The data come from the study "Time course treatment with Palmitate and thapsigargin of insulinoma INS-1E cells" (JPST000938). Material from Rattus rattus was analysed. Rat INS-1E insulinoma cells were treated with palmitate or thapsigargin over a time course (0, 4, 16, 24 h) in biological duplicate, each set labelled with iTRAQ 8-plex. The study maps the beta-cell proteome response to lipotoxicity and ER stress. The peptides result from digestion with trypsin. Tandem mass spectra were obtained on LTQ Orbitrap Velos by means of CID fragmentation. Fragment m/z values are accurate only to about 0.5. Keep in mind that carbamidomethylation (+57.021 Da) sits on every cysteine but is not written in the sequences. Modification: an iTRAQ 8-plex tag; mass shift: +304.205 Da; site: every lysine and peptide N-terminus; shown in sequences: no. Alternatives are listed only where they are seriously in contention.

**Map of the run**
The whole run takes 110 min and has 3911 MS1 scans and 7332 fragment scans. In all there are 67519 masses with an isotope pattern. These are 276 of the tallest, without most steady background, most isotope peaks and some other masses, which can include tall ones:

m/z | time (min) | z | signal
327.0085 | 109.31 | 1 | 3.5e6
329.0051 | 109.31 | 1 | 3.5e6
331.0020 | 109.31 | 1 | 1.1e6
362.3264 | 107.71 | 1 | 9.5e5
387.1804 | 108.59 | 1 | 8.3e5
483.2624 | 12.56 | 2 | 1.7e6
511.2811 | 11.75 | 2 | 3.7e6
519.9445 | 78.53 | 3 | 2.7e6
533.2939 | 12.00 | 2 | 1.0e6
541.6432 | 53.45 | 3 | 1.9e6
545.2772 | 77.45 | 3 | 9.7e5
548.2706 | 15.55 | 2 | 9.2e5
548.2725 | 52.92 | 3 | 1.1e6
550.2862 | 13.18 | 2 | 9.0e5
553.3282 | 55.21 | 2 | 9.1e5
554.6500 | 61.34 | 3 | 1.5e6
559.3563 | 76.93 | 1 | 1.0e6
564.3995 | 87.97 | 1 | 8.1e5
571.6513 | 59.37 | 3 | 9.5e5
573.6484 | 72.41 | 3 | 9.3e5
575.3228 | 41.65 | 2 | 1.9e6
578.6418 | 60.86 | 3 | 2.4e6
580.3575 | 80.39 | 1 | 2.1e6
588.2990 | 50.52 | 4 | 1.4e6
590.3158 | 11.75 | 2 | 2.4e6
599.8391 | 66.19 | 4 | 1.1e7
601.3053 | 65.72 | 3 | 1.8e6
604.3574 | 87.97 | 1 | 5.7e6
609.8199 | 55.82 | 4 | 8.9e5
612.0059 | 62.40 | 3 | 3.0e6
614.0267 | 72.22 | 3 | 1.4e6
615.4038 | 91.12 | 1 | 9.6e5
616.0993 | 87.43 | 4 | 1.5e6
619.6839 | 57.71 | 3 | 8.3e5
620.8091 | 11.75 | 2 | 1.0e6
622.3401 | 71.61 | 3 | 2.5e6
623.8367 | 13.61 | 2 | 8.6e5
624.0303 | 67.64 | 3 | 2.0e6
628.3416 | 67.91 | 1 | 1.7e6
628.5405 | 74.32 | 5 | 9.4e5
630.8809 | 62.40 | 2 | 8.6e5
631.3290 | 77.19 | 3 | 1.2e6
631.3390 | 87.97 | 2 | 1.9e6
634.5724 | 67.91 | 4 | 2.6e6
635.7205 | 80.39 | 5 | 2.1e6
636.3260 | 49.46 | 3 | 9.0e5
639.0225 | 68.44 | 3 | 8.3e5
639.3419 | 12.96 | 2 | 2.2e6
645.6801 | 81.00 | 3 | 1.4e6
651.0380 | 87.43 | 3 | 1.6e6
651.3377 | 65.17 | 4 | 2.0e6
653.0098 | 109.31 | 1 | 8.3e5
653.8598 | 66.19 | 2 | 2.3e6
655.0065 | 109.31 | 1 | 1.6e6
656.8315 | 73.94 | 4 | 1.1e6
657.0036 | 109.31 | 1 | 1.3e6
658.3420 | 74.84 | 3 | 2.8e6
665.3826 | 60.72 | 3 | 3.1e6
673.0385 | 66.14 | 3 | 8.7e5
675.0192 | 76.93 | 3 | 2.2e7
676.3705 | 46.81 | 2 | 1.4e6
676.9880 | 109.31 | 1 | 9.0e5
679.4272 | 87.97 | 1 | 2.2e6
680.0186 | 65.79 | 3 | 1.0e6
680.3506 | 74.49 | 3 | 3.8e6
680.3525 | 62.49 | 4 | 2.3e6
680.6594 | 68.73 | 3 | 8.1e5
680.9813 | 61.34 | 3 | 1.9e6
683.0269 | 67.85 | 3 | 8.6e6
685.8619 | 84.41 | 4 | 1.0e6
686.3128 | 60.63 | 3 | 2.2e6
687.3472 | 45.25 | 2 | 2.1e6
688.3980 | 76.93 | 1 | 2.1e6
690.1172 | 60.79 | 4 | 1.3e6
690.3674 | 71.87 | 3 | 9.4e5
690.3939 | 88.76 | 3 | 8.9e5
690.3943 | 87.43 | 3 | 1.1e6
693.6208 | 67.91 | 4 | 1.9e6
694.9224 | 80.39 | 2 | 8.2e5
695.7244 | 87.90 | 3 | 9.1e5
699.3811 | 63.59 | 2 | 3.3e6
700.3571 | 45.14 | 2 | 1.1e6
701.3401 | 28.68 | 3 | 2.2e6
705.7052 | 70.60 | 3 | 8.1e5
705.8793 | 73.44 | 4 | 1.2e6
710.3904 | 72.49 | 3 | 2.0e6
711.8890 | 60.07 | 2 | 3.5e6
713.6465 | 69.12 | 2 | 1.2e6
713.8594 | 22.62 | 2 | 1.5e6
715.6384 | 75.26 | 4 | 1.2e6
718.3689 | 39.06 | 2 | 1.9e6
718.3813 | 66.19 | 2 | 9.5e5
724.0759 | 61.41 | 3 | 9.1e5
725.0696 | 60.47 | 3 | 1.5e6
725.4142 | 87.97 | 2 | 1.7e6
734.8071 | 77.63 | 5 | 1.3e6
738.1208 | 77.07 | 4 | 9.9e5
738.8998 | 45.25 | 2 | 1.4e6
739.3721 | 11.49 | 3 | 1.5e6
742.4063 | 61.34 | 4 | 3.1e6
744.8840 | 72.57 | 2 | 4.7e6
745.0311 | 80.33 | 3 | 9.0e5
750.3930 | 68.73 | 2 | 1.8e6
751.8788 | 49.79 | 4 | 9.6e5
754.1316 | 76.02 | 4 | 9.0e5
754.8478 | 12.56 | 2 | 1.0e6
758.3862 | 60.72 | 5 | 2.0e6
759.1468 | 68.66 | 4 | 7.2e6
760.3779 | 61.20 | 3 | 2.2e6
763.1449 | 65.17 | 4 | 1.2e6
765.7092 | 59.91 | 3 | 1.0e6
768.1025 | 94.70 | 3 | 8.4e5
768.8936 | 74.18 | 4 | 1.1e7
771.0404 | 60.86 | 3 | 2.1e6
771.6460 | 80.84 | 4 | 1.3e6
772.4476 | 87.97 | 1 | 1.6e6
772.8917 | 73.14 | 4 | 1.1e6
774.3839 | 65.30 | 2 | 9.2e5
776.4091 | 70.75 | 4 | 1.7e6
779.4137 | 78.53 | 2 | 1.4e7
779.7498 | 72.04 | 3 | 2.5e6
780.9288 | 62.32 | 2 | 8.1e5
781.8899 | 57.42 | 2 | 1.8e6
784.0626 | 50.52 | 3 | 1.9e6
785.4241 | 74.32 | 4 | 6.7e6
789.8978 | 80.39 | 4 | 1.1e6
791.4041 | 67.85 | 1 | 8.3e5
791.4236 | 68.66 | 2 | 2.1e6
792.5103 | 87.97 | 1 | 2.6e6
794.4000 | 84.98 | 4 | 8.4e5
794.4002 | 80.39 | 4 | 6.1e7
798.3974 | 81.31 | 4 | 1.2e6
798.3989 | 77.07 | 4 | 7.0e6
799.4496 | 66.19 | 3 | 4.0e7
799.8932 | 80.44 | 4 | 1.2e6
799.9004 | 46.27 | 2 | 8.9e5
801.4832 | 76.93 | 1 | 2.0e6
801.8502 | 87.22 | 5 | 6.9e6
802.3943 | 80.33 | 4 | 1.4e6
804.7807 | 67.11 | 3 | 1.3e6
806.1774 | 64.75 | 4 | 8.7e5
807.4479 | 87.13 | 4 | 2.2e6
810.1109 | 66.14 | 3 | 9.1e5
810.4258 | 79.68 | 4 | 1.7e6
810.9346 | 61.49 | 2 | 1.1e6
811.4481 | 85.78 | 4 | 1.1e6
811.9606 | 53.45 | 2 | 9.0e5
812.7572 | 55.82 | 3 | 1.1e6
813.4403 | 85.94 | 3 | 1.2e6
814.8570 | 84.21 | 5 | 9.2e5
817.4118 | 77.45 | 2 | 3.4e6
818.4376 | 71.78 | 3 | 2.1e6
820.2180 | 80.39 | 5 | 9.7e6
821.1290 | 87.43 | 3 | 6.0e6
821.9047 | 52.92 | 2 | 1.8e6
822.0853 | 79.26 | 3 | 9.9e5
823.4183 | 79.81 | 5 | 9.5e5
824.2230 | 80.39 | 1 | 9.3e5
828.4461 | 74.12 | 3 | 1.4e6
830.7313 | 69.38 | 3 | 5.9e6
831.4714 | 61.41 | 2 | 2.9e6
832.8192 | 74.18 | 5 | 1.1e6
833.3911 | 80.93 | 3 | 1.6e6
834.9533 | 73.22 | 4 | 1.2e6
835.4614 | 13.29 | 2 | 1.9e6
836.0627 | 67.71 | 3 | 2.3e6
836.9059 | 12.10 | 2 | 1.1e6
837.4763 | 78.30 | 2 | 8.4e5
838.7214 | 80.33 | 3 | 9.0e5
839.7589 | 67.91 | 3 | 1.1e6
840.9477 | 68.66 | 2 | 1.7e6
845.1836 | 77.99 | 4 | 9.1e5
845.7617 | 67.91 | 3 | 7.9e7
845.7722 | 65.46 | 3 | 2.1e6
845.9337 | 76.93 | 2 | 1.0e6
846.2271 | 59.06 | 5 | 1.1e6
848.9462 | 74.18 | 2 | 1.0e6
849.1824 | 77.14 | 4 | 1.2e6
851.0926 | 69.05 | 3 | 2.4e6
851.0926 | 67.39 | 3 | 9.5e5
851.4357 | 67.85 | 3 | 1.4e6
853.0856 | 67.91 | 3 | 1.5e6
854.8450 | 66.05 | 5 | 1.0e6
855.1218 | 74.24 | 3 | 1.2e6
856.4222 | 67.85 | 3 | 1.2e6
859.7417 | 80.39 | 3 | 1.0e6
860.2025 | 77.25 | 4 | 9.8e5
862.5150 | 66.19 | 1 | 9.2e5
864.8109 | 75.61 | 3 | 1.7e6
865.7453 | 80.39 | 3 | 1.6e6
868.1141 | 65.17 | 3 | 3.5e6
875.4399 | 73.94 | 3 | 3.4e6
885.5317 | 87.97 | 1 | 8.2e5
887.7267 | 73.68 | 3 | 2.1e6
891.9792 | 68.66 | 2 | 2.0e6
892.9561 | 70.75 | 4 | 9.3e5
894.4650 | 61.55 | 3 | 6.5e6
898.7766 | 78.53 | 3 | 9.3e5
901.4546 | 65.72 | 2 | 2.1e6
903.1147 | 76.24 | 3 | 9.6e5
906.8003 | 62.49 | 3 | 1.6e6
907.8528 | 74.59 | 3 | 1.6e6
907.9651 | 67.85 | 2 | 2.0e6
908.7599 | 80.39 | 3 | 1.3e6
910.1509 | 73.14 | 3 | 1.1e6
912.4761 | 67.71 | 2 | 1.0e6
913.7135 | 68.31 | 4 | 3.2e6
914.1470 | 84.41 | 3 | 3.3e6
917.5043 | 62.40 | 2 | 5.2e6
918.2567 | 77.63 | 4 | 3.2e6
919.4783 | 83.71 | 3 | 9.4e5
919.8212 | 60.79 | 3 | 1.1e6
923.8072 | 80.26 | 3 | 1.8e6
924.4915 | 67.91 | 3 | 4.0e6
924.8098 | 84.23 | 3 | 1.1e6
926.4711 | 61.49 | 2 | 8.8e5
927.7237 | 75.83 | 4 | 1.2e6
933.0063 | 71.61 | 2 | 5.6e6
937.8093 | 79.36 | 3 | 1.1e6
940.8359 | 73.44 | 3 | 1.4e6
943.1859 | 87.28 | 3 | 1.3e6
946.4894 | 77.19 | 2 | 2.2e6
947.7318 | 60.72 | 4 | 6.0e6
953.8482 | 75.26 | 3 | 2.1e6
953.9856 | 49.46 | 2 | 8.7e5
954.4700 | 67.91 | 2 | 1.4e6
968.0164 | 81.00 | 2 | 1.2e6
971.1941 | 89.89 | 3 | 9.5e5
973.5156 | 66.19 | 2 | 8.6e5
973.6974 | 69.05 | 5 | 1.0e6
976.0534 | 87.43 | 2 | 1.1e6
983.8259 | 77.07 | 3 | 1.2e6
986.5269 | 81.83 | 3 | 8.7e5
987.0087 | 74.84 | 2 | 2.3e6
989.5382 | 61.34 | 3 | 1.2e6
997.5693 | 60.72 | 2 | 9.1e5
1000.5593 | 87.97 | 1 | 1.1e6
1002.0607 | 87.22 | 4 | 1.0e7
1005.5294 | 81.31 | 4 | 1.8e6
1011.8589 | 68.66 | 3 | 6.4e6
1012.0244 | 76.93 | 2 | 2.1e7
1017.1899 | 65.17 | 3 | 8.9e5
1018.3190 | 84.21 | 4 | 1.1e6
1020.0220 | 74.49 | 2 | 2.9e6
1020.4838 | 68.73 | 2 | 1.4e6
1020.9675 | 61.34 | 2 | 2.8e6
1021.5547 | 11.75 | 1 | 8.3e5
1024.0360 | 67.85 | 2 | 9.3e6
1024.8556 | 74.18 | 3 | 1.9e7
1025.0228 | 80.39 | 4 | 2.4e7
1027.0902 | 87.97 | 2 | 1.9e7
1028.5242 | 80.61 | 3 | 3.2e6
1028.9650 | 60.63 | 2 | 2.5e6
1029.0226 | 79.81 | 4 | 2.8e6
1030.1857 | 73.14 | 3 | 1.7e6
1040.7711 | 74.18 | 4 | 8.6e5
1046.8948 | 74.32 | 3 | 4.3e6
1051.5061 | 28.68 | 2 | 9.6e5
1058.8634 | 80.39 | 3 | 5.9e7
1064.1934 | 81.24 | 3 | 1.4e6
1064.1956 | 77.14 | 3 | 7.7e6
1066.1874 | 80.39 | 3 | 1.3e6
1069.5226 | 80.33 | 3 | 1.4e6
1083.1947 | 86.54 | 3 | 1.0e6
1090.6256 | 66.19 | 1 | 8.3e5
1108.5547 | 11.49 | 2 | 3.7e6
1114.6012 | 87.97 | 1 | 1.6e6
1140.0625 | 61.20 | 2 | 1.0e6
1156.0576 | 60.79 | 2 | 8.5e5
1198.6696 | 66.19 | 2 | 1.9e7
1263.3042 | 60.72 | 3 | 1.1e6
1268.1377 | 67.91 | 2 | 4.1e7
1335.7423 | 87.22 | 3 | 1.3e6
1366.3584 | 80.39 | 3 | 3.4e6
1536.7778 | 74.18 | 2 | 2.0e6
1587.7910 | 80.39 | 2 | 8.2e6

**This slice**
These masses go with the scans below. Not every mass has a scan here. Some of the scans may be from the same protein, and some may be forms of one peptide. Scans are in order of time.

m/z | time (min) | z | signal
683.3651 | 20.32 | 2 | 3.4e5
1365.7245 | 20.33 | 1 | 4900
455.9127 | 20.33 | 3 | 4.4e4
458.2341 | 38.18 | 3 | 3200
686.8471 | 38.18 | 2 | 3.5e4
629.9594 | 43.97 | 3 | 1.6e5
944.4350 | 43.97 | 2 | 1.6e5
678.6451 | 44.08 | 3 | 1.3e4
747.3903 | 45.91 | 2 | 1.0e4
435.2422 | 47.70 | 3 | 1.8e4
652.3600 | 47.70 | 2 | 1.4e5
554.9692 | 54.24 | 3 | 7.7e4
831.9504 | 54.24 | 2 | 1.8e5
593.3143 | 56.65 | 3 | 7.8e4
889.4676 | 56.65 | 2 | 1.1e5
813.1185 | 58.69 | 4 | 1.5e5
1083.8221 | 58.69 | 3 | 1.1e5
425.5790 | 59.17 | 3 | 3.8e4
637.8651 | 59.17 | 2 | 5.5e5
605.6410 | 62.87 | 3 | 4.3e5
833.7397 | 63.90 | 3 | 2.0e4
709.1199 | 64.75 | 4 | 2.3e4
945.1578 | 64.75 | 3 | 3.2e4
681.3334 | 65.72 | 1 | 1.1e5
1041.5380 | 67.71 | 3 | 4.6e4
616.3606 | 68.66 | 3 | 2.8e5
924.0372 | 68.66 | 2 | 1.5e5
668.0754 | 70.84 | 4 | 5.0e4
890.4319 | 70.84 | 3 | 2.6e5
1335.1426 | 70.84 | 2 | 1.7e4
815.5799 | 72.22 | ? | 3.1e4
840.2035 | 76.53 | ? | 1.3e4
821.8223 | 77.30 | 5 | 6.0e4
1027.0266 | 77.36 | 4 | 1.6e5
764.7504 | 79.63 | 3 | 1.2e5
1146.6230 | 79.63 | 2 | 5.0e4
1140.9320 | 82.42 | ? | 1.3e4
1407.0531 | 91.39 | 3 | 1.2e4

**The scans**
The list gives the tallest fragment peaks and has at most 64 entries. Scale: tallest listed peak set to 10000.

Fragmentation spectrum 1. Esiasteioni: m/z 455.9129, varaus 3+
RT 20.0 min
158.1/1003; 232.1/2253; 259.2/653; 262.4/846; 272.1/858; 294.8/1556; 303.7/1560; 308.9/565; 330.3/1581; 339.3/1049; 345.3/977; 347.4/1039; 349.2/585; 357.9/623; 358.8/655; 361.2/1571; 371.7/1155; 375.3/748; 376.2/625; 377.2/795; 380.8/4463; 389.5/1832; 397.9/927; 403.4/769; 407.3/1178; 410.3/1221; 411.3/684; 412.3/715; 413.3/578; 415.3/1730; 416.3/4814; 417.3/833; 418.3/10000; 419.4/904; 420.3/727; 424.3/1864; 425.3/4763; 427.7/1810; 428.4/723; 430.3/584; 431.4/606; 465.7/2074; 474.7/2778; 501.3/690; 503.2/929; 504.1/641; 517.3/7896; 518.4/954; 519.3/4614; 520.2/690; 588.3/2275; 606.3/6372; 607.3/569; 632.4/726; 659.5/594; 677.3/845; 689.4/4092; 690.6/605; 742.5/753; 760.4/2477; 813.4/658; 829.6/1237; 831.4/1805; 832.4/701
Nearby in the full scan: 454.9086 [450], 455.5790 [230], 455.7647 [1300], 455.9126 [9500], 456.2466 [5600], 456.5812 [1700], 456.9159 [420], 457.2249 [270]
Peaks accounted for: y_1-NH3 158.1, y_2 232.1, y_6-H2O++ 294.8, y_6++ 303.7, y_7-H2O++ 330.3, y_7++ 339.3, y_3 361.2, b_5++ 380.8, b_6-H2O++ 415.3, b_1 418.3, b_1 M+1 419.4, b_6++ 424.3, y_9++ 425.3, y_10-H2O++ 465.7, y_10++ 474.7, b_8++ 503.2, b_2 517.3, b_2 M+1 518.4, y_5 519.3, y_5 M+1 520.2, y_6 606.3, y_6 M+1 607.3, b_3 632.4, y_7 677.3, b_4 689.4, b_5-H2O 742.5, b_5 760.4
Leading candidate: LVN[Deamidated]GASASEGR (prob. 0.98)

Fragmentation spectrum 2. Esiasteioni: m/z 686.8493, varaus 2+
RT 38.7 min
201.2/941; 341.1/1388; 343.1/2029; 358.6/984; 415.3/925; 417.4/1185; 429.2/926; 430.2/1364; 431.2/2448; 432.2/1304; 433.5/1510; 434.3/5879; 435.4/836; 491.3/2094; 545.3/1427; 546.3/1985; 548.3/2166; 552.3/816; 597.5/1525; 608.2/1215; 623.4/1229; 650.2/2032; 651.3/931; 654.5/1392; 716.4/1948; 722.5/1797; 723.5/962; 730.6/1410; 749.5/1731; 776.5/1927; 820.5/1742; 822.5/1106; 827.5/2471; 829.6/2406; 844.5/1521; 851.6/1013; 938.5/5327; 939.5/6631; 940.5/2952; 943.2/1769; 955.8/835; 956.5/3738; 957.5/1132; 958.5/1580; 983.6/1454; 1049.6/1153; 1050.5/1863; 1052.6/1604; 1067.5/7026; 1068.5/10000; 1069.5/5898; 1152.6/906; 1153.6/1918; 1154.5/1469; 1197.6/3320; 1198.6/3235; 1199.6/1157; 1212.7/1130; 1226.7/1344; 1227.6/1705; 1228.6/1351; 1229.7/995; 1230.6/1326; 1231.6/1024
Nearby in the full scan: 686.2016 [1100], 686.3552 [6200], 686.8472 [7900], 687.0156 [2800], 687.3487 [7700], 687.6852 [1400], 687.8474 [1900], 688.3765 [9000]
Peaks accounted for: y_3 417.4, b_1 434.3, b_1 M+1 435.4, y_4 546.3, b_2 597.5, y_6 776.5, b_4 827.5, b_5-H2O 938.5, y_7 939.5, y_7 M+1 940.5, b_5 956.5, b_5 M+1 957.5
Leading candidate: EYTEEIER (prob. 0.99)

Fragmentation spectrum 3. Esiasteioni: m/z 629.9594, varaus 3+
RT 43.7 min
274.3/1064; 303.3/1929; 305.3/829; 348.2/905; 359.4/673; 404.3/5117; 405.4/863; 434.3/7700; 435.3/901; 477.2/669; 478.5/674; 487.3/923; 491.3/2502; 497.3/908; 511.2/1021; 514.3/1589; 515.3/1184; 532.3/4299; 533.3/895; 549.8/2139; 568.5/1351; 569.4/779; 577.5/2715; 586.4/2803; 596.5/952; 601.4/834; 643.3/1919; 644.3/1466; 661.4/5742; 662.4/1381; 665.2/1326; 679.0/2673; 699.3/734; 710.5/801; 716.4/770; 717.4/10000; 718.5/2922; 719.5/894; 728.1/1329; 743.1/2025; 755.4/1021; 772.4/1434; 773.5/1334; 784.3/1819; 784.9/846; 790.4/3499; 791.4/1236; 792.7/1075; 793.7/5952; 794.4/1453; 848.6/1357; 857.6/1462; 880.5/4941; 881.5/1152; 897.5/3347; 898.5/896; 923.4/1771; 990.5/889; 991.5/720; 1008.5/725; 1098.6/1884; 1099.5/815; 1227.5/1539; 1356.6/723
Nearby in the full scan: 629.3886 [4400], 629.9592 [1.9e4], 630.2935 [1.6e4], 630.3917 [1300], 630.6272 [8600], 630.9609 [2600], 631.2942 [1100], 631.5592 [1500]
Peaks accounted for: y_3 404.3, b_2-H2O 514.3, b_2 532.3, b_2 M+1 533.3, y_5-H2O 643.3, y_5 661.4, y_5 M+1 662.4, b_11++ 743.1, y_6-H2O 790.4, y_6-H2O M+1 791.4, b_9 1227.5, y_12 1356.6
Leading candidate: QVDFGSAAFPCQPC (prob. 0.90)

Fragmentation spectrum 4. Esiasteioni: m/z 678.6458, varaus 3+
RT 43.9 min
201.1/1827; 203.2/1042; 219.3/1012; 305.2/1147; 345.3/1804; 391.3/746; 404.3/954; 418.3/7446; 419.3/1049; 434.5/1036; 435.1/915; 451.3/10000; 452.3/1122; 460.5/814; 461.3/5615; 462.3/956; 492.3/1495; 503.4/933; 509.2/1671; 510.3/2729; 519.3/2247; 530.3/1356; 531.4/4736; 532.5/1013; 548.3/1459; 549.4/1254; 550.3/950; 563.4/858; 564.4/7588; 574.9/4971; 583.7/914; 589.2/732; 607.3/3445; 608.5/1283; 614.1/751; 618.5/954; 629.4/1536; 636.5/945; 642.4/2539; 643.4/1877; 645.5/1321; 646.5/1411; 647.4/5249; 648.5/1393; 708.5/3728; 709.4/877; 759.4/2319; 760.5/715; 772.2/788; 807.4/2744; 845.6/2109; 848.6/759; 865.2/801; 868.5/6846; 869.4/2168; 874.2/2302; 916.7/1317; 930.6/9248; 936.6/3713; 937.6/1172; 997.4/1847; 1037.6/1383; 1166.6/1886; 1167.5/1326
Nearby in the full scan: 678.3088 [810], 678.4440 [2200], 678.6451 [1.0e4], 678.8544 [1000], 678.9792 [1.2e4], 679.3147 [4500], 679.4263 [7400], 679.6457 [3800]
Peaks accounted for: y_3 345.3, b_2 461.3, b_2 M+1 462.3, y_4 492.3, b_7-H2O++ 510.3, b_7++ 519.3, b_3-H2O 530.3, b_3 548.3, b_8-H2O++ 574.9, y_5-H2O 589.2, y_5 607.3, y_5 M+1 608.5, y_10++ 614.1, b_4-H2O 629.4, b_4 647.4, b_4 M+1 648.5, y_6 708.5, y_6 M+1 709.4, b_11++ 772.2, b_5 807.4, b_12++ 845.6, y_7 868.5, y_7 M+1 869.4, b_13++ 874.2, b_14++ 930.6, b_6 936.6, b_6 M+1 937.6, y_8 997.4, b_7 1037.6, b_8 1166.6, b_8 M+1 1167.5
Leading candidate: GVSVCETECTDM[Oxidation]GLR (prob. 0.99)

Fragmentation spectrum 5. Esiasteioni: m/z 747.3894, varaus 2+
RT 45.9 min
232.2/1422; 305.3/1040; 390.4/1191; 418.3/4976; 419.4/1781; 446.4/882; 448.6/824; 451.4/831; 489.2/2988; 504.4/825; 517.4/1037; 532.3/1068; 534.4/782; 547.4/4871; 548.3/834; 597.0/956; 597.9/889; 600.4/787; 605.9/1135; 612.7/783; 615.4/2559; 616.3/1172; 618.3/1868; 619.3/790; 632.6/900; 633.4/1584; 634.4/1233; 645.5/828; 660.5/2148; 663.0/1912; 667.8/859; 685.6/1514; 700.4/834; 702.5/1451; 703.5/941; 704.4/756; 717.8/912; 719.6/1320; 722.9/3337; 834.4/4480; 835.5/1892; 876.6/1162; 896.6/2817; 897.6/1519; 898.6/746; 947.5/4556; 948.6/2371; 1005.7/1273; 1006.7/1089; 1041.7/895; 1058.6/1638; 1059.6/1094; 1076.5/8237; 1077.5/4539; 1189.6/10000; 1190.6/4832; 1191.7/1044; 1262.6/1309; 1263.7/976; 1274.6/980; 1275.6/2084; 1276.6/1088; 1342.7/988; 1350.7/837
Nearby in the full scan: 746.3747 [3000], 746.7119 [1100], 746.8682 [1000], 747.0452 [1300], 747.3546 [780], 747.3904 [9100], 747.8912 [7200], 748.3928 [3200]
Peaks accounted for: y_2 232.2, a_1 390.4, b_1 418.3, b_1 M+1 419.4, y_5 489.2, b_2 547.4, b_2 M+1 548.3, y_6-H2O 600.4, y_6 618.3, y_6 M+1 619.3, a_3 632.6, b_3 660.5, a_4 719.6, y_8 834.4, y_8 M+1 835.5, b_5 876.6, y_9 947.5, y_9 M+1 948.6, b_6 1005.7, y_10-H2O 1058.6, y_10-H2O M+1 1059.6, y_10 1076.5, y_10 M+1 1077.5, b_9 1262.6, b_9 M+1 1263.7
Leading candidate: IELSEEGAEGR (prob. 0.99)

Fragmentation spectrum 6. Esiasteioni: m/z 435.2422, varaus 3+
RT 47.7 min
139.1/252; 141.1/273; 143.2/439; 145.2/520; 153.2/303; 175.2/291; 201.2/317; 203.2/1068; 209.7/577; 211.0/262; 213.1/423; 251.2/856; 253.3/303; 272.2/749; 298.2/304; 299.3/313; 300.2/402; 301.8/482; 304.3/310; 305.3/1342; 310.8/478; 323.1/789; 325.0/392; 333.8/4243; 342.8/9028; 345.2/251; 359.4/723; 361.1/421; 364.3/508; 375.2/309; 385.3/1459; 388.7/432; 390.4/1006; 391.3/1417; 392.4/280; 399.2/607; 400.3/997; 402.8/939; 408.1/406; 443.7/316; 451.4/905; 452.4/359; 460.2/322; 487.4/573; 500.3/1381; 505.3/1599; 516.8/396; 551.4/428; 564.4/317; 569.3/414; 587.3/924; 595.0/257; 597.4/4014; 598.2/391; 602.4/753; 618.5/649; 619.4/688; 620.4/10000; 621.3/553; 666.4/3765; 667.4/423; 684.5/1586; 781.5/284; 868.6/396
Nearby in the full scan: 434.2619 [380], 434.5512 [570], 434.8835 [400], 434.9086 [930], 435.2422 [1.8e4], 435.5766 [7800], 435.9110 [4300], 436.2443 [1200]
Peaks accounted for: y_1 175.2, y_2 272.2, y_6-H2O++ 333.8, y_6++ 342.8, y_3 385.3, a_1 390.4, y_7-H2O++ 391.3, y_7++ 400.3, b_5++ 402.8, b_6-H2O++ 451.4, y_4 500.3, b_2 505.3, b_7++ 516.8, y_5 587.3, b_3-H2O 602.4, b_3 620.4, b_3 M+1 621.3, y_6 684.5
Leading candidate: LSDPSDLPR (prob. 0.99)

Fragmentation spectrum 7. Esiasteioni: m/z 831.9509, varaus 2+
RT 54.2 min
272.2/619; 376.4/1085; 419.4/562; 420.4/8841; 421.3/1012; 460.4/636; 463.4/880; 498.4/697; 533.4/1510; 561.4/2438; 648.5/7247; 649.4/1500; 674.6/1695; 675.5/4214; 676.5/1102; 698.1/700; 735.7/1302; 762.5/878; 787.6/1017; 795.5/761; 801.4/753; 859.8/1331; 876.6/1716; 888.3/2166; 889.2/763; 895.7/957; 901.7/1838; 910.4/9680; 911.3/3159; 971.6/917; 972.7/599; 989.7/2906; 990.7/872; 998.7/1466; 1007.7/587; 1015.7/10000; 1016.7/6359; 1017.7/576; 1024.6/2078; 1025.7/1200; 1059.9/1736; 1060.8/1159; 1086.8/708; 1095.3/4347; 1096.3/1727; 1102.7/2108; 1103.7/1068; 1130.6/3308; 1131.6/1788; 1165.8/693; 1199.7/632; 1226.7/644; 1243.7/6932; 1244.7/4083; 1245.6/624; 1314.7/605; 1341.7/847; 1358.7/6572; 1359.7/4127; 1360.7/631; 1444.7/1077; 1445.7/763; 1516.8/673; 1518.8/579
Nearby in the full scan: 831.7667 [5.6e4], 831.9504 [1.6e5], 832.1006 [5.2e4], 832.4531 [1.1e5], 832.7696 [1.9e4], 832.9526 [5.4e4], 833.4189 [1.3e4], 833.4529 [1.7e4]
Peaks accounted for: y_2 272.2, b_1 420.4, b_1 M+1 421.3, y_4 460.4, b_2 533.4, y_5 561.4, b_3 648.5, b_3 M+1 649.4, y_6 674.6, b_4 762.5, y_7 787.6, b_5 876.6, y_8 901.7, b_6-H2O 971.6, b_6 989.7, b_6 M+1 990.7, y_9 1015.7, y_9 M+1 1016.7, b_7 1102.7, b_7 M+1 1103.7, y_10 1130.6, y_10 M+1 1131.6, y_11-NH3 1226.7, y_11 1243.7, y_11 M+1 1244.7
Leading candidate: DIDNNLITSTPR (prob. 0.99)

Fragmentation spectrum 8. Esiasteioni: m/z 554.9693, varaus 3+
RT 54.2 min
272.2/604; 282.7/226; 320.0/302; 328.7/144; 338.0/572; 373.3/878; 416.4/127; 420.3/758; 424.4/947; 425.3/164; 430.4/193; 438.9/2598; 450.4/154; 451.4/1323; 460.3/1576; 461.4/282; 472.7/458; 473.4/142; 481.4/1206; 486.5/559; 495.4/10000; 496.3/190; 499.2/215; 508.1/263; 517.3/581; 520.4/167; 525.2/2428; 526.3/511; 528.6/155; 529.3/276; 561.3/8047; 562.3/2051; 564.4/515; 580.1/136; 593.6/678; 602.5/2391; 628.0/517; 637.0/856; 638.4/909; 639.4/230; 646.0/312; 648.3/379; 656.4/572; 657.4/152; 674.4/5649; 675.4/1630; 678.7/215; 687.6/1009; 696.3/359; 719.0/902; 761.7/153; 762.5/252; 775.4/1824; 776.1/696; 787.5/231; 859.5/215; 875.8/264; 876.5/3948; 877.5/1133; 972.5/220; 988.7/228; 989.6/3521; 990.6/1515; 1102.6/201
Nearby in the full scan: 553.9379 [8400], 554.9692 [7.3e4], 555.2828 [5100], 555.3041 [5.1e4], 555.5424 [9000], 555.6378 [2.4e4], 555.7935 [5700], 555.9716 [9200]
The same neutral mass as scan 7, in a different charge state and at about the same time. The peaks in common include that scan's b_5, b_6, b_7, y_2, y_4, y_5, y_6 and y_7.
Peaks accounted for: y_2 272.2, y_6++ 338.0, y_3 373.3, b_1 420.3, b_5++ 438.9, y_8++ 451.4, y_4 460.3, y_4 M+1 461.4, b_6++ 495.4, y_5 561.3, y_5 M+1 562.3, b_8++ 602.5, b_9-H2O++ 637.0, b_9++ 646.0, b_3 648.3, y_6-H2O 656.4, y_6-H2O M+1 657.4, y_6 674.4, y_6 M+1 675.4, b_10-H2O++ 687.6, b_10++ 696.3, b_4 762.5, y_7 787.5, b_5-NH3 859.5, b_5 876.5, b_5 M+1 877.5, b_6-NH3 972.5, b_6 989.6, b_6 M+1 990.6, b_7 1102.6
Leading candidate: DIDNNLITSTPR (prob. 0.99)

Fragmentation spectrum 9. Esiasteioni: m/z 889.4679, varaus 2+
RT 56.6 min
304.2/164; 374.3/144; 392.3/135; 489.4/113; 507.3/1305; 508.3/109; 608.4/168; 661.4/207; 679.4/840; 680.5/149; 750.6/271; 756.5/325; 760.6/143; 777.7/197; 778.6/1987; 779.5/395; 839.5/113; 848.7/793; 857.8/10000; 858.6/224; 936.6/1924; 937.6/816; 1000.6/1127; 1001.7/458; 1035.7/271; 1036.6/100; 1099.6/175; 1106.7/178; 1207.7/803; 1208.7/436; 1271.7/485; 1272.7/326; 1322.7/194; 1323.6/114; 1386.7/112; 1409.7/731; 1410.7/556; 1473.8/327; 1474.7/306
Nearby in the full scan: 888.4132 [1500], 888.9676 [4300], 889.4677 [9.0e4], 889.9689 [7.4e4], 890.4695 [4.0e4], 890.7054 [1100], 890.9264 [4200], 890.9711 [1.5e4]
Peaks accounted for: y_2 304.2, b_1 392.3, b_2-H2O 489.4, b_2 507.3, b_2 M+1 508.3, b_3 608.4, b_4-H2O 661.4, b_4 679.4, b_4 M+1 680.5, a_5 750.6, y_6 756.5, b_5 778.6, b_5 M+1 779.5, y_8 1000.6, y_8 M+1 1001.7, y_11 1271.7, y_11 M+1 1272.7
Leading candidate: SDTAVPM[Oxidation]PLLEER (prob. 0.99)

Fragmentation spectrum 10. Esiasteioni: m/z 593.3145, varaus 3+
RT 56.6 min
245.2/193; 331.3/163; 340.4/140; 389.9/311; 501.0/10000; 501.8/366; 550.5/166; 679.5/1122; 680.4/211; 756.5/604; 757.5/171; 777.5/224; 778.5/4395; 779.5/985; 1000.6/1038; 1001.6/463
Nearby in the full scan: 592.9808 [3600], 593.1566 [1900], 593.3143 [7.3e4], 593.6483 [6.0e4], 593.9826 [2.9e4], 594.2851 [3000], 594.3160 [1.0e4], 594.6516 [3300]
The same neutral mass as scan 9, in a different charge state and at about the same time. The peaks in common include scan 9's b_4, b_5, y_6 and y_8.
Peaks accounted for: b_5++ 389.9, y_8++ 501.0, b_4 679.5, b_4 M+1 680.4, y_6 756.5, y_6 M+1 757.5, b_5 778.5, b_5 M+1 779.5, y_8 1000.6, y_8 M+1 1001.6
Leading candidate: SDTAVPM[Oxidation]PLLEER (prob. 0.90)

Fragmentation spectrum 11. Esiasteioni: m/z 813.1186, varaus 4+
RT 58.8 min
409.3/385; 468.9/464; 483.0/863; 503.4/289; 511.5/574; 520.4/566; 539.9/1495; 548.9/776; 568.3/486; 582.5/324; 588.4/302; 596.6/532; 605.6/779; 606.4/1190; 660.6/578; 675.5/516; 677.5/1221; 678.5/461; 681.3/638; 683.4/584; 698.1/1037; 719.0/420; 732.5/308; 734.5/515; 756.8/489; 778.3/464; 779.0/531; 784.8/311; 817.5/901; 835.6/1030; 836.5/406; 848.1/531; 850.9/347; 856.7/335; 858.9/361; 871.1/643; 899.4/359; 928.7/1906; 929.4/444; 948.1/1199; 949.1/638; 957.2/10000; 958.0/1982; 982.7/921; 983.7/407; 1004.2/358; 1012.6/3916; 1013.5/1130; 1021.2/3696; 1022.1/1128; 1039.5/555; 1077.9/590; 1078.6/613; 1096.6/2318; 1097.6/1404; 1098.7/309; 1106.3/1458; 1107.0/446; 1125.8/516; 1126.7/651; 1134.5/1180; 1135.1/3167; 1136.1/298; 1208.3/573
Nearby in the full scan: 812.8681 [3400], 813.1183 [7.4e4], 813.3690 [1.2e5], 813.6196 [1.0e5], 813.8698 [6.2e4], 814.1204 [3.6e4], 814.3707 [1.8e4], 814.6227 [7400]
Peaks accounted for: y_4 568.3, b_3-H2O 588.4, b_3 606.4, b_4 677.5, b_4 M+1 678.5, y_5 683.4, b_12++ 698.1, b_5 734.5, y_12++ 778.3, b_6-H2O 817.5, b_6 835.6, b_6 M+1 836.5, b_15++ 848.1, y_14++ 871.1, y_7 899.4, y_15++ 928.7, y_16++ 957.2, b_7 982.7, b_7 M+1 983.7, y_8 1013.5, y_17++ 1021.2, b_8 1039.5, b_9-H2O 1078.6, b_9 1096.6, b_9 M+1 1097.6, y_19++ 1106.3, y_20++ 1134.5
Leading candidate: STLAGTFGGLQGDNAHEM[Oxidation]ENSEDTYER (prob. 0.99)

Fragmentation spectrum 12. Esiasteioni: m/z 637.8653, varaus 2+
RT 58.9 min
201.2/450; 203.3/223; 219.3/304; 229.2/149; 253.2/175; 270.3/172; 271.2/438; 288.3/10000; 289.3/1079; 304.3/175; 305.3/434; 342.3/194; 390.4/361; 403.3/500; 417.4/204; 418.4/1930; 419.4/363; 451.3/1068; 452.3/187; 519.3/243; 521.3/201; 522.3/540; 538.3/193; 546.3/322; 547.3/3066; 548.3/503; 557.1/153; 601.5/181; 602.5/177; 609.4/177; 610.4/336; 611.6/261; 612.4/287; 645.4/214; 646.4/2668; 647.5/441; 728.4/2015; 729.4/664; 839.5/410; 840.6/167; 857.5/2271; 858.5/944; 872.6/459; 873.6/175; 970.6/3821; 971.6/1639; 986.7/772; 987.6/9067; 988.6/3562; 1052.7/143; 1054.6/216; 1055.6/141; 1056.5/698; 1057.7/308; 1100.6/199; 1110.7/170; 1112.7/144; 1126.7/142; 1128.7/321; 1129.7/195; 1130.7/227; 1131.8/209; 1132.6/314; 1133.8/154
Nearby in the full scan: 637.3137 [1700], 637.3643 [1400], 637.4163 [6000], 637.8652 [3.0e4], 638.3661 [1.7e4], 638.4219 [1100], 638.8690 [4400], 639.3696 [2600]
Peaks accounted for: y_2-NH3 271.2, y_2 288.3, a_1 390.4, y_3 403.3, b_1 418.4, b_1 M+1 419.4, a_2 519.3, b_2 547.3, b_2 M+1 548.3, y_5-NH3 612.4, b_3 646.4, b_3 M+1 647.5, y_6 728.4, y_6 M+1 729.4, y_7-H2O 839.5, y_7-H2O M+1 840.6, y_7 857.5, y_7 M+1 858.5, b_5 872.6, b_5 M+1 873.6, b_6 987.6, b_6 M+1 988.6
Leading candidate: LEVPEDLR (prob. 0.85); LEVPEDIR (prob. 0.10)
Mass alone cannot separate the I and L versions.

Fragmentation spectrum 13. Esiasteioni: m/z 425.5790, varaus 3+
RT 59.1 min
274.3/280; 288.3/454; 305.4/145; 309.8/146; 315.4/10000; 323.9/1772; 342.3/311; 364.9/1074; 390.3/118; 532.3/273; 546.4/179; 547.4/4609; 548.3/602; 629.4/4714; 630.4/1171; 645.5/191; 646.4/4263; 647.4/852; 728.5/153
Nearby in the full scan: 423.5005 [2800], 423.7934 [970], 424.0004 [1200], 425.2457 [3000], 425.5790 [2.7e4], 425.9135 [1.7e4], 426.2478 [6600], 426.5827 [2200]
The same neutral mass as scan 12, in a different charge state and at about the same time. Recurring here: scan 12's b_2, b_3, y_2 and y_6.
Peaks accounted for: b_2++ 274.3, y_2 288.3, y_5++ 315.4, b_3++ 323.9, y_6++ 364.9, y_4 532.3, b_2 547.4, b_2 M+1 548.3, y_5 629.4, y_5 M+1 630.4, b_3 646.4, b_3 M+1 647.4, y_6 728.5
Leading candidate: LEVPEDLR (prob. 0.85); LEVPEDIR (prob. 0.10)
Mass alone cannot separate the I and L versions.

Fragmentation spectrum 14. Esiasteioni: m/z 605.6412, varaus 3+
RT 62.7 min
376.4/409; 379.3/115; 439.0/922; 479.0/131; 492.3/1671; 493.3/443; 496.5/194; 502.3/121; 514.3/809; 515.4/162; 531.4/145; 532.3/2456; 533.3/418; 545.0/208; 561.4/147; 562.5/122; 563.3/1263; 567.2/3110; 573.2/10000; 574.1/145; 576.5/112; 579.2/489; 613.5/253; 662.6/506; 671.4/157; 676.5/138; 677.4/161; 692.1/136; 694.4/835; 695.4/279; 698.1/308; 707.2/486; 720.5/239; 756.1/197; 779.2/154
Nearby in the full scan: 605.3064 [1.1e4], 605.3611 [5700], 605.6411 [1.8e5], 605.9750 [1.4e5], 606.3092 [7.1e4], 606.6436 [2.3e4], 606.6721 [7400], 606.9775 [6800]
Peaks accounted for: b_1 376.4, y_7++ 439.0, y_4 492.3, y_4 M+1 493.3, b_3-H3PO4 532.3, b_3-H3PO4 M+1 533.3, y_9++ 545.0, precursor-H3PO4+++ 573.2, b_9-H3PO4++ 613.5, b_9++ 662.6
Leading candidate: ASS[Phospho]PPDRIDIFGR (prob. 0.85); AS[Phospho]SPPDRIDIFGR (prob. 0.10)
The site of the modification is ambiguous.

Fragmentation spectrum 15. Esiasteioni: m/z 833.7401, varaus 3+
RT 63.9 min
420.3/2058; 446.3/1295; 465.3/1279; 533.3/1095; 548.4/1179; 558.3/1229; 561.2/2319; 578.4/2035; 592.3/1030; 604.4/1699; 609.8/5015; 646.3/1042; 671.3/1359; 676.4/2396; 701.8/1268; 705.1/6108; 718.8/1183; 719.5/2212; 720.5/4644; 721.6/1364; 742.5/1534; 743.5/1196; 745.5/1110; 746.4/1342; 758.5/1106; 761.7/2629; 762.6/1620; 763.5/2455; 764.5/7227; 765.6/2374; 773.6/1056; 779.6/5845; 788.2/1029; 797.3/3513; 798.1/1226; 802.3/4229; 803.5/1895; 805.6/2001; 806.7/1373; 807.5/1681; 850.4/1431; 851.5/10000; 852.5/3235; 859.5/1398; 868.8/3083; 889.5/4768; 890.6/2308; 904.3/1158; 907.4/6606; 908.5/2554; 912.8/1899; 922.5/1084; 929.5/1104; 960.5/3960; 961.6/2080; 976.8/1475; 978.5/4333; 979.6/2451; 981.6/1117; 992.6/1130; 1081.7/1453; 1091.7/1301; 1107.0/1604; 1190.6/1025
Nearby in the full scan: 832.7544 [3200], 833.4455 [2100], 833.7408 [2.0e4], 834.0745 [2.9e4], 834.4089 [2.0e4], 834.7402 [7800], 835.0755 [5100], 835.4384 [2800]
Peaks accounted for: y_4 446.3, b_1 465.3, y_5 561.2, b_2 578.4, y_6 676.4, b_10++ 705.1, y_13++ 719.5, y_7-H2O 745.5, b_4-H2O or y_7-NH3 746.4, b_11++ 761.7, y_7 763.5, b_4 764.5, b_4 M+1 765.6, b_12++ 797.3, b_5 851.5, b_5 M+1 852.5, y_17++ 868.8, y_9-H2O 889.5, y_9-H2O M+1 890.6, y_9 907.4, y_9 M+1 908.5, b_15++ 912.8, y_10 978.5, y_10 M+1 979.6, y_11 1091.7, b_9 1190.6
Leading candidate: CLSVSPGGQW[Dioxidation]LASGSDDGTLR (prob. 0.90)

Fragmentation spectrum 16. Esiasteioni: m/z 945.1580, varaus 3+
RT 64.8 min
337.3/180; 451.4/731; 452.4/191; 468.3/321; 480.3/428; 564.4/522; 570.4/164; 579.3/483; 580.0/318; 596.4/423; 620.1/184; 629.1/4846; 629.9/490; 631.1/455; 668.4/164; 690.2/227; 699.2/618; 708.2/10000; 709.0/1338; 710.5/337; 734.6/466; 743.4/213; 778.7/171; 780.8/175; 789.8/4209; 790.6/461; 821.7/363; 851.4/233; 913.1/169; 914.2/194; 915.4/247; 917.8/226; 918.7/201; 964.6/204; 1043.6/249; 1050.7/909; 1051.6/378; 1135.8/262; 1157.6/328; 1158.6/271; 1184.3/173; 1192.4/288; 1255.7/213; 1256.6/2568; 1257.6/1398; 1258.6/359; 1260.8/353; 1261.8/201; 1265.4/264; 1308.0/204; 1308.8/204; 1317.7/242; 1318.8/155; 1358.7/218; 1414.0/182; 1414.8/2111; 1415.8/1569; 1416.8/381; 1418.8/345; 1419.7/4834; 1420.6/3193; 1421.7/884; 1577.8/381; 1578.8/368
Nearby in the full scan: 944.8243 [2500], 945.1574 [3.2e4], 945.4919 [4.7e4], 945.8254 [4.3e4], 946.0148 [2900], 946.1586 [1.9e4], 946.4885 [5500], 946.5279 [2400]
Peaks accounted for: y_1 451.4, y_1 M+1 452.4, b_1 468.3, y_2 564.4, b_2 596.4, b_8++ 629.1, y_11++ 708.2, y_4 734.6, b_3 743.4, y_12++ 789.8, y_5 821.7, b_5 915.4, b_6 1043.6, y_7 or b_16++ 1050.7, b_18++ 1135.8, b_7 1157.6, b_7 M+1 1158.6, b_8 1256.6, b_8 M+1 1257.6, y_9 1260.8, y_9 M+1 1261.8, y_10 1317.7, y_10 M+1 1318.8, y_11 1414.8, y_11 M+1 1415.8, b_9 1419.7, b_9 M+1 1420.6, y_12 1577.8, y_12 M+1 1578.8
Leading candidate: YQM[Oxidation]GDQNVYPGPIDNSGLLK (prob. 0.99)

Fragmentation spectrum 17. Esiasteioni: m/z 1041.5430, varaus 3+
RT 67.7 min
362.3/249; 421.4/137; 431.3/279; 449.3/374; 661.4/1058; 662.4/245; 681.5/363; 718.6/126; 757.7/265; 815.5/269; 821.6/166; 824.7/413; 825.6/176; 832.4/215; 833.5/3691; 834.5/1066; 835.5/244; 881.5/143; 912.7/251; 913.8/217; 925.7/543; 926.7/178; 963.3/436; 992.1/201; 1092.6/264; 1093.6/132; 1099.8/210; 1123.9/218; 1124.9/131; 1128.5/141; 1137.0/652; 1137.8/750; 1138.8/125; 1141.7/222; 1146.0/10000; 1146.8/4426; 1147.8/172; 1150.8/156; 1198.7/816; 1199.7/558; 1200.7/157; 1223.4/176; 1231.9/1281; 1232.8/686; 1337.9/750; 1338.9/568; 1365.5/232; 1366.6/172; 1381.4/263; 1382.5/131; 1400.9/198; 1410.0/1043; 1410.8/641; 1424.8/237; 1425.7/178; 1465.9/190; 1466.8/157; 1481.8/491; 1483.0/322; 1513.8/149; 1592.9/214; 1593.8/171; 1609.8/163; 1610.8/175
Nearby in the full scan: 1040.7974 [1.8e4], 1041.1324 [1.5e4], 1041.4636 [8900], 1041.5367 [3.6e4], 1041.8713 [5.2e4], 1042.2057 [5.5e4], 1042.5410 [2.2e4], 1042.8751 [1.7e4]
Peaks accounted for: b_1 362.3, b_2-H2O 431.3, b_2 449.3, b_4 661.4, b_4 M+1 662.4, b_6-H2O 815.5, y_7 824.7, y_7 M+1 825.6, b_6 833.5, b_6 M+1 834.5, y_8 925.7, y_8 M+1 926.7, b_16++ 963.3, b_19++ 1099.8, y_21++ 1146.0, y_11 1198.7, y_11 M+1 1199.7, y_23++ 1231.9, y_25++ 1337.9, y_26++ 1381.4, b_25-NH3++ 1410.0, y_13 1424.8, y_13 M+1 1425.7, y_14 1481.8, y_14 M+1 1483.0
Leading candidate: GSPDGDPARNLEQGPEGSETPIQVVLR (prob. 0.90)

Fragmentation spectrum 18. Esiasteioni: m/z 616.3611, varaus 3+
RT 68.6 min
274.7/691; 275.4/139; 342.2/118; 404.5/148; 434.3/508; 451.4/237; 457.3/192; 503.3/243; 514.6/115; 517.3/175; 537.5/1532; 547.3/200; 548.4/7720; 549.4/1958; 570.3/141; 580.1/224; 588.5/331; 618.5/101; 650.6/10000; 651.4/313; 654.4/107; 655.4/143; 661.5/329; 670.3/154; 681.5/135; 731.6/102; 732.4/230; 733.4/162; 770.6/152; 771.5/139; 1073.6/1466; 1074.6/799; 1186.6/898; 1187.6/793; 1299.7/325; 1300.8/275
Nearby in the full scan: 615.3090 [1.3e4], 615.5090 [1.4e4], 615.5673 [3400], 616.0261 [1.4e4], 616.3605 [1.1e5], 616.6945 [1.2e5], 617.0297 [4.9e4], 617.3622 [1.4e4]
Peaks accounted for: y_2++ 274.7, y_1-NH3 434.3, y_1 451.4, b_7++ 537.5, y_2 548.4, y_2 M+1 549.4, b_9++ 650.6, y_3 661.5, b_4 732.4, b_7 1073.6, b_7 M+1 1074.6, b_8 1186.6, b_8 M+1 1187.6, b_9 1299.7, b_9 M+1 1300.8
Leading candidate: VNVDPEDLIPK (prob. 0.90)

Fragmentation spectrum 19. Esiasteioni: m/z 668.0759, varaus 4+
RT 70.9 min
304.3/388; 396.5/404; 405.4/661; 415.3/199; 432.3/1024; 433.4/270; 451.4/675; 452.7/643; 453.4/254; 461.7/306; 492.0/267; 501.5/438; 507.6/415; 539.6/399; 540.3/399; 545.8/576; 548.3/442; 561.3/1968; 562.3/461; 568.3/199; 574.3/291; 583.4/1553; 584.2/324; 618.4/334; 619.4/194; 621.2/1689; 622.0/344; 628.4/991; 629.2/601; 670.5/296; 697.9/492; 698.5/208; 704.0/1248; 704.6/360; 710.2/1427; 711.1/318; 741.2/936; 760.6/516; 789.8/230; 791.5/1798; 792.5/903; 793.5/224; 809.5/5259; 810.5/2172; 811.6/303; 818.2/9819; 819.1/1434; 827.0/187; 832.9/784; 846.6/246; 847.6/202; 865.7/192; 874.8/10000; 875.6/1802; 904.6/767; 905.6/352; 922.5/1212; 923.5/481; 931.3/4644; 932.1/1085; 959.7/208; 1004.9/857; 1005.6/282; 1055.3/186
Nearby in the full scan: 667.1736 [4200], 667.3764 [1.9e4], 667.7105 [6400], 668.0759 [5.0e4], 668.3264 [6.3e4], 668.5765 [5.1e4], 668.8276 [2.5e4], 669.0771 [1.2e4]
Peaks accounted for: y_2 304.3, y_3 432.3, y_4 561.3, y_4 M+1 562.3, b_7++ 628.4, b_8++ 710.2, b_9++ 760.6, y_6-H2O 791.5, y_6-H2O M+1 792.5, y_6 809.5, y_6 M+1 810.5, b_10++ 818.2, b_11++ 874.8, y_7-H2O 904.6, y_7 922.5, y_7 M+1 923.5, b_12++ 931.3, b_13++ 1004.9
Leading candidate: RYDQDLCYTDILFTEQER (prob. 0.99)

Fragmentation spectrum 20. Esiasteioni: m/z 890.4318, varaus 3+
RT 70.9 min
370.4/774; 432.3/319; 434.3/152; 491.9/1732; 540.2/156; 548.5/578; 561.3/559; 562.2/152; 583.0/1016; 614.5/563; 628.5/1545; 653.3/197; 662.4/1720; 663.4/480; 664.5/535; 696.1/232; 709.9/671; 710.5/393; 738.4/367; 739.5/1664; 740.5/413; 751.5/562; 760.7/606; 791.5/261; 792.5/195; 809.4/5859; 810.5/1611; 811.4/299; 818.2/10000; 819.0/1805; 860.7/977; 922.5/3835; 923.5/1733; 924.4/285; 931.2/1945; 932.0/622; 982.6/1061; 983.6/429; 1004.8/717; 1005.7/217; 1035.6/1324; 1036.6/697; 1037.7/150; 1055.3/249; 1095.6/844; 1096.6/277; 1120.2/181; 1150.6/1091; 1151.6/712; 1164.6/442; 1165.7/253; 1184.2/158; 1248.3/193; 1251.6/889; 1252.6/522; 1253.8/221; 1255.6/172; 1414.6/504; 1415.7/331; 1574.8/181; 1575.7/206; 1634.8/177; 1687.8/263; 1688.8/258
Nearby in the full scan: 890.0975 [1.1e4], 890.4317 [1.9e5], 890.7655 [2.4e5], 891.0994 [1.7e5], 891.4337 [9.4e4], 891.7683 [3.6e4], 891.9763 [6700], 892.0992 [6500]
The same neutral mass as scan 19, in a different charge state and at about the same time. The peaks in common include that scan's b_9++, b_10++, b_12++, b_13++, y_3, y_4, y_6 and y_7.
Peaks accounted for: b_3++ 370.4, y_3 432.3, b_5++ 491.9, b_6++ 548.5, y_4 561.3, y_4 M+1 562.2, b_7++ 628.5, y_5 662.4, y_5 M+1 663.4, b_8++ 709.9, b_3 739.5, b_3 M+1 740.5, b_9-H2O++ 751.5, b_9++ 760.7, y_6-H2O 791.5, y_6 809.4, y_6 M+1 810.5, b_10++ 818.2, y_7 922.5, y_7 M+1 923.5, b_12++ 931.2, b_5 982.6, b_5 M+1 983.6, b_13++ 1004.8, y_8 1035.6, y_8 M+1 1036.6, b_14++ 1055.3, b_6 1095.6, b_6 M+1 1096.6, y_9 1150.6, y_9 M+1 1151.6, y_10 1251.6, y_10 M+1 1252.6, b_7 1255.6, y_12 1574.8, y_12 M+1 1575.7, b_10 1634.8, y_13 1687.8, y_13 M+1 1688.8
Leading candidate: RYDQDLCYTDILFTEQER (prob. 0.99)

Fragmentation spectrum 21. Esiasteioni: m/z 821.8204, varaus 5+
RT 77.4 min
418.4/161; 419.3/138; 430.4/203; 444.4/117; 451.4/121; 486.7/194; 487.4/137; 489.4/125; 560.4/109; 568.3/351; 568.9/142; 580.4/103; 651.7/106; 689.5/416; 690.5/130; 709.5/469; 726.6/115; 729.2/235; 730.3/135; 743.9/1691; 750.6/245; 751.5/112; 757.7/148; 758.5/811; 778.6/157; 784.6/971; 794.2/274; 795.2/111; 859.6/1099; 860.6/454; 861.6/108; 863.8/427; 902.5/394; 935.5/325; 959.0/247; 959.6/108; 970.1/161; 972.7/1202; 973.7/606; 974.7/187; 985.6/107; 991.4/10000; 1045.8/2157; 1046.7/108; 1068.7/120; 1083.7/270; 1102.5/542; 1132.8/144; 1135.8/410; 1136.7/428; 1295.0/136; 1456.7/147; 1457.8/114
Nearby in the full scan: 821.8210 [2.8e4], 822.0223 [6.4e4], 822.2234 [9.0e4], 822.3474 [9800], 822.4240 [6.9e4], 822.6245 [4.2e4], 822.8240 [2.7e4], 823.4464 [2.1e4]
Peaks accounted for: b_6++ 430.4, b_4 689.5, b_4 M+1 690.5, y_13++ 729.2, b_5-H2O 784.6, b_6 859.6, b_6 M+1 860.6, y_23+++ 863.8, b_7 972.7, b_7 M+1 973.7, b_8 1135.8
Leading candidate: AIAELGIYPAVDPLDSTSRIM[Oxidation]DPNIVGSEHYDVAR (prob. 0.90)

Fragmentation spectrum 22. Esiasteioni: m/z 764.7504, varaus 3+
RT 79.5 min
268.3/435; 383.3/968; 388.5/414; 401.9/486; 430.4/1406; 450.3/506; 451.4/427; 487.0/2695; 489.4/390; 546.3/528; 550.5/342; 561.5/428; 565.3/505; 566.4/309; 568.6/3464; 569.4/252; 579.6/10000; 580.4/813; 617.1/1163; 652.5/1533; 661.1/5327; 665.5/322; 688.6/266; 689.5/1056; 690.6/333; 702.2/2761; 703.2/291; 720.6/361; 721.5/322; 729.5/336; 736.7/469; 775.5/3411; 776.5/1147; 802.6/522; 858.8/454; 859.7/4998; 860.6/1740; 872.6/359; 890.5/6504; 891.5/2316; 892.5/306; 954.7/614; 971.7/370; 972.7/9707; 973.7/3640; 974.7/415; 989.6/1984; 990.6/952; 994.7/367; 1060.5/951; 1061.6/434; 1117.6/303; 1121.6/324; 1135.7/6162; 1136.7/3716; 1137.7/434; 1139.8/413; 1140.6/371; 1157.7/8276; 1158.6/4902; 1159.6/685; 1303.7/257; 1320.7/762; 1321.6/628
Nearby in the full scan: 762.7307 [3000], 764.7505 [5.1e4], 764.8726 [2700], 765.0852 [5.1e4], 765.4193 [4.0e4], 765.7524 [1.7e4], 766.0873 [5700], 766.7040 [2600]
Compared with scan 21, this peptide measures about 1812.84 Da lighter. Shared peaks include that scan's b_4, b_6, b_6++, b_7 and b_8.
Peaks accounted for: b_6++ 430.4, y_4 450.3, b_7++ or y_9-NH3++ 487.0, b_2 489.4, y_5 565.3, b_8++ 568.6, y_11++ 579.6, b_9++ 617.1, y_12++ 661.1, b_4 689.5, b_4 M+1 690.6, b_11++ 702.2, y_7 775.5, y_7 M+1 776.5, b_5 802.6, b_6 859.7, b_6 M+1 860.6, y_8-H2O 872.6, y_8 890.5, y_8 M+1 891.5, b_7-H2O 954.7, b_7 972.7, b_7 M+1 973.7, y_9 989.6, y_9 M+1 990.6, y_10 1060.5, y_10 M+1 1061.6, b_8 1135.7, b_8 M+1 1136.7, y_11 1157.7, y_11 M+1 1158.6, y_12 1320.7, y_12 M+1 1321.6
Leading candidate: AIAELGIYPAVDPLDSTSR (prob. 0.99)

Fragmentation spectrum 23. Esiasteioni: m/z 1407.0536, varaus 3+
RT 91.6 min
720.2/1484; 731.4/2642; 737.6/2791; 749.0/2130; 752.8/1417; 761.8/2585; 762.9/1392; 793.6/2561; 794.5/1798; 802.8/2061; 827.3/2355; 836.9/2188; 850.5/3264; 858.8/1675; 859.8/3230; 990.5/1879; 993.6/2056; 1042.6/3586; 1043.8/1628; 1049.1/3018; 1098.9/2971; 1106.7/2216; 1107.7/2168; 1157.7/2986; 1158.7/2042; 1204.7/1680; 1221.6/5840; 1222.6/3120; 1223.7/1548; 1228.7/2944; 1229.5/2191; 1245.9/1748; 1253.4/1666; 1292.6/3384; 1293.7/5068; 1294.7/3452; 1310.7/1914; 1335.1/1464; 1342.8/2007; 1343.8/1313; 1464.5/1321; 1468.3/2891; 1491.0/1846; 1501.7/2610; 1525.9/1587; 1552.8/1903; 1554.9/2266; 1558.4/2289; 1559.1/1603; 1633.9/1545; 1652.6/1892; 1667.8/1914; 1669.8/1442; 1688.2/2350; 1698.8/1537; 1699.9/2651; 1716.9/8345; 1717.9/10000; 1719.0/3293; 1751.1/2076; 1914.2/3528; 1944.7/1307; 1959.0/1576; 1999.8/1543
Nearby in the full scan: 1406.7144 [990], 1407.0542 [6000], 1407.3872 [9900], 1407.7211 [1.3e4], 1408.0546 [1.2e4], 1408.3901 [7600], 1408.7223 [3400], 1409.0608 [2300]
Peaks accounted for: y_22+++ 836.9, b_18-H2O++ or b_28+++ 1106.7, y_11 1204.7, y_14-H2O 1501.7, a_12 1525.9
Leading candidate: PSDMTLPLALPLGTEDHHM[Oxidation]LLPVTDSQSPTSDTLLR (prob. 0.25); KFTLMEQTLPVTVYEM[Oxidation]DFLADLM[Dioxidation]DNSELIR (prob. 0.10); KFTLM[Oxidation]EQTLPVTVYEMDFLADLM[Dioxidation]DNSELIR (prob. 0.10); KFTLM[Oxidation]EQTLPVTVYEM[Dioxidation]DFLADLMDNSELIR (prob. 0.10); something else (prob. 0.45)

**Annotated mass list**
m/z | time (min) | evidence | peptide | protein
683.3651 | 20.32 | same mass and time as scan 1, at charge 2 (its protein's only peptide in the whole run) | LVN[Deamidated]GASASEGR | Lgals3bp (rests on one peptide)
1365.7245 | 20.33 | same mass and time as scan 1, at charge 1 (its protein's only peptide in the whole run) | LVN[Deamidated]GASASEGR | Lgals3bp (rests on one peptide)
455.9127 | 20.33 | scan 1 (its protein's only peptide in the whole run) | LVN[Deamidated]GASASEGR | Lgals3bp (rests on one peptide)
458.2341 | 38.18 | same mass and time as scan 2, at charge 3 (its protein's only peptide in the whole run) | EYTEEIER | Kif11 (rests on one peptide)
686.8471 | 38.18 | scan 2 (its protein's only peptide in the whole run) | EYTEEIER | Kif11 (rests on one peptide)
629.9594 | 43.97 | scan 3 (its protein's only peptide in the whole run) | QVDFGSAAFPCQPC | Lamc2 (rests on one peptide)
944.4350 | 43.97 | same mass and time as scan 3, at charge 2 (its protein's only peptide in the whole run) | QVDFGSAAFPCQPC | Lamc2 (rests on one peptide)
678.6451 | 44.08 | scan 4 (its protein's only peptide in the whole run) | GVSVCETECTDM[Oxidation]GLR | Mtarc2 (rests on one peptide)
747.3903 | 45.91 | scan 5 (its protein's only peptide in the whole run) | IELSEEGAEGR | Mospd3 (rests on one peptide)
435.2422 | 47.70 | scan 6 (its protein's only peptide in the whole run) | LSDPSDLPR | Exoc5 (rests on one peptide)
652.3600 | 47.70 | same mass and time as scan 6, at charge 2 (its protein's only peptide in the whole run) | LSDPSDLPR | Exoc5 (rests on one peptide)
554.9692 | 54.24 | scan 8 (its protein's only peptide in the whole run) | DIDNNLITSTPR | Ctdspl2 (rests on one peptide)
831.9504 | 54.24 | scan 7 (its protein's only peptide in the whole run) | DIDNNLITSTPR | Ctdspl2 (rests on one peptide)
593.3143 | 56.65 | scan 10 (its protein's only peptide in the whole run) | SDTAVPM[Oxidation]PLLEER | Qng1 (rests on one peptide)
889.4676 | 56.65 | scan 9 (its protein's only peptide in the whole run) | SDTAVPM[Oxidation]PLLEER | Qng1 (rests on one peptide)
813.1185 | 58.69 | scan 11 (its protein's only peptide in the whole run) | STLAGTFGGLQGDNAHEM[Oxidation]ENSEDTYER | Rem2 (rests on one peptide)
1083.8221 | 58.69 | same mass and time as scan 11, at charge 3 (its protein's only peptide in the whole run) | STLAGTFGGLQGDNAHEM[Oxidation]ENSEDTYER | Rem2 (rests on one peptide)
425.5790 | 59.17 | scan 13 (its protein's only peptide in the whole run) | LEVPEDLR | Fmr1 (rests on one peptide)
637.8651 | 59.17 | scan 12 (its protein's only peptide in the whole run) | LEVPEDLR | Fmr1 (rests on one peptide)
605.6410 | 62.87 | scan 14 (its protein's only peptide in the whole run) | ASS[Phospho]PPDRIDIFGR (site uncertain) | Arglu1 (rests on one peptide)
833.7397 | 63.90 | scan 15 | CLSVSPGGQW[Dioxidation]LASGSDDGTLR | Bop1
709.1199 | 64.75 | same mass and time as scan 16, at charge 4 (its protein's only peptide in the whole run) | YQM[Oxidation]GDQNVYPGPIDNSGLLK | Usp15 (rests on one peptide)
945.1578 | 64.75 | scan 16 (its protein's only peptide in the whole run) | YQM[Oxidation]GDQNVYPGPIDNSGLLK | Usp15 (rests on one peptide)
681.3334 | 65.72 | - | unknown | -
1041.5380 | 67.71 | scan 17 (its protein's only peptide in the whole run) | GSPDGDPARNLEQGPEGSETPIQVVLR | Kif12 (rests on one peptide)
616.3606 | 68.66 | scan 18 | VNVDPEDLIPK | Bop1
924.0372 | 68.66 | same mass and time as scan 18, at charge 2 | VNVDPEDLIPK | Bop1
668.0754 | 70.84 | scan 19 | RYDQDLCYTDILFTEQER | Eftud2
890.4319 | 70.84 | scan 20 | RYDQDLCYTDILFTEQER | Eftud2
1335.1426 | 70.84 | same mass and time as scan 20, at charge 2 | RYDQDLCYTDILFTEQER | Eftud2
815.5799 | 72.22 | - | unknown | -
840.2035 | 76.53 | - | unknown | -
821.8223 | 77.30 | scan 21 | AIAELGIYPAVDPLDSTSRIM[Oxidation]DPNIVGSEHYDVAR | Atp5f1b
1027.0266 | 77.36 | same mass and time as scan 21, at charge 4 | AIAELGIYPAVDPLDSTSRIM[Oxidation]DPNIVGSEHYDVAR | Atp5f1b
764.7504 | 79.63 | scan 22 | AIAELGIYPAVDPLDSTSR | Atp5f1b
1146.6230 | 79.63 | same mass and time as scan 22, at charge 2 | AIAELGIYPAVDPLDSTSR | Atp5f1b
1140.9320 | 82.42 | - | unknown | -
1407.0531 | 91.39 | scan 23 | PSDMTLPLALPLGTEDHHM[Oxidation]LLPVTDSQSPTSDTLLR (only a guess) | -

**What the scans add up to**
- Scans 15 and 18: 2 peptides of Ribosome biogenesis protein BOP1 (Bop1, Q562C2, Rattus norvegicus). These scans cover residues 366-376 and 403-423 of its 731 residues.
- Scans 21 and 22: 2 peptides of ATP synthase F(1) complex catalytic subunit beta, mitochondrial (Atp5f1b, P10719, Rattus norvegicus). These scans cover residues 388-422 of its 529 residues.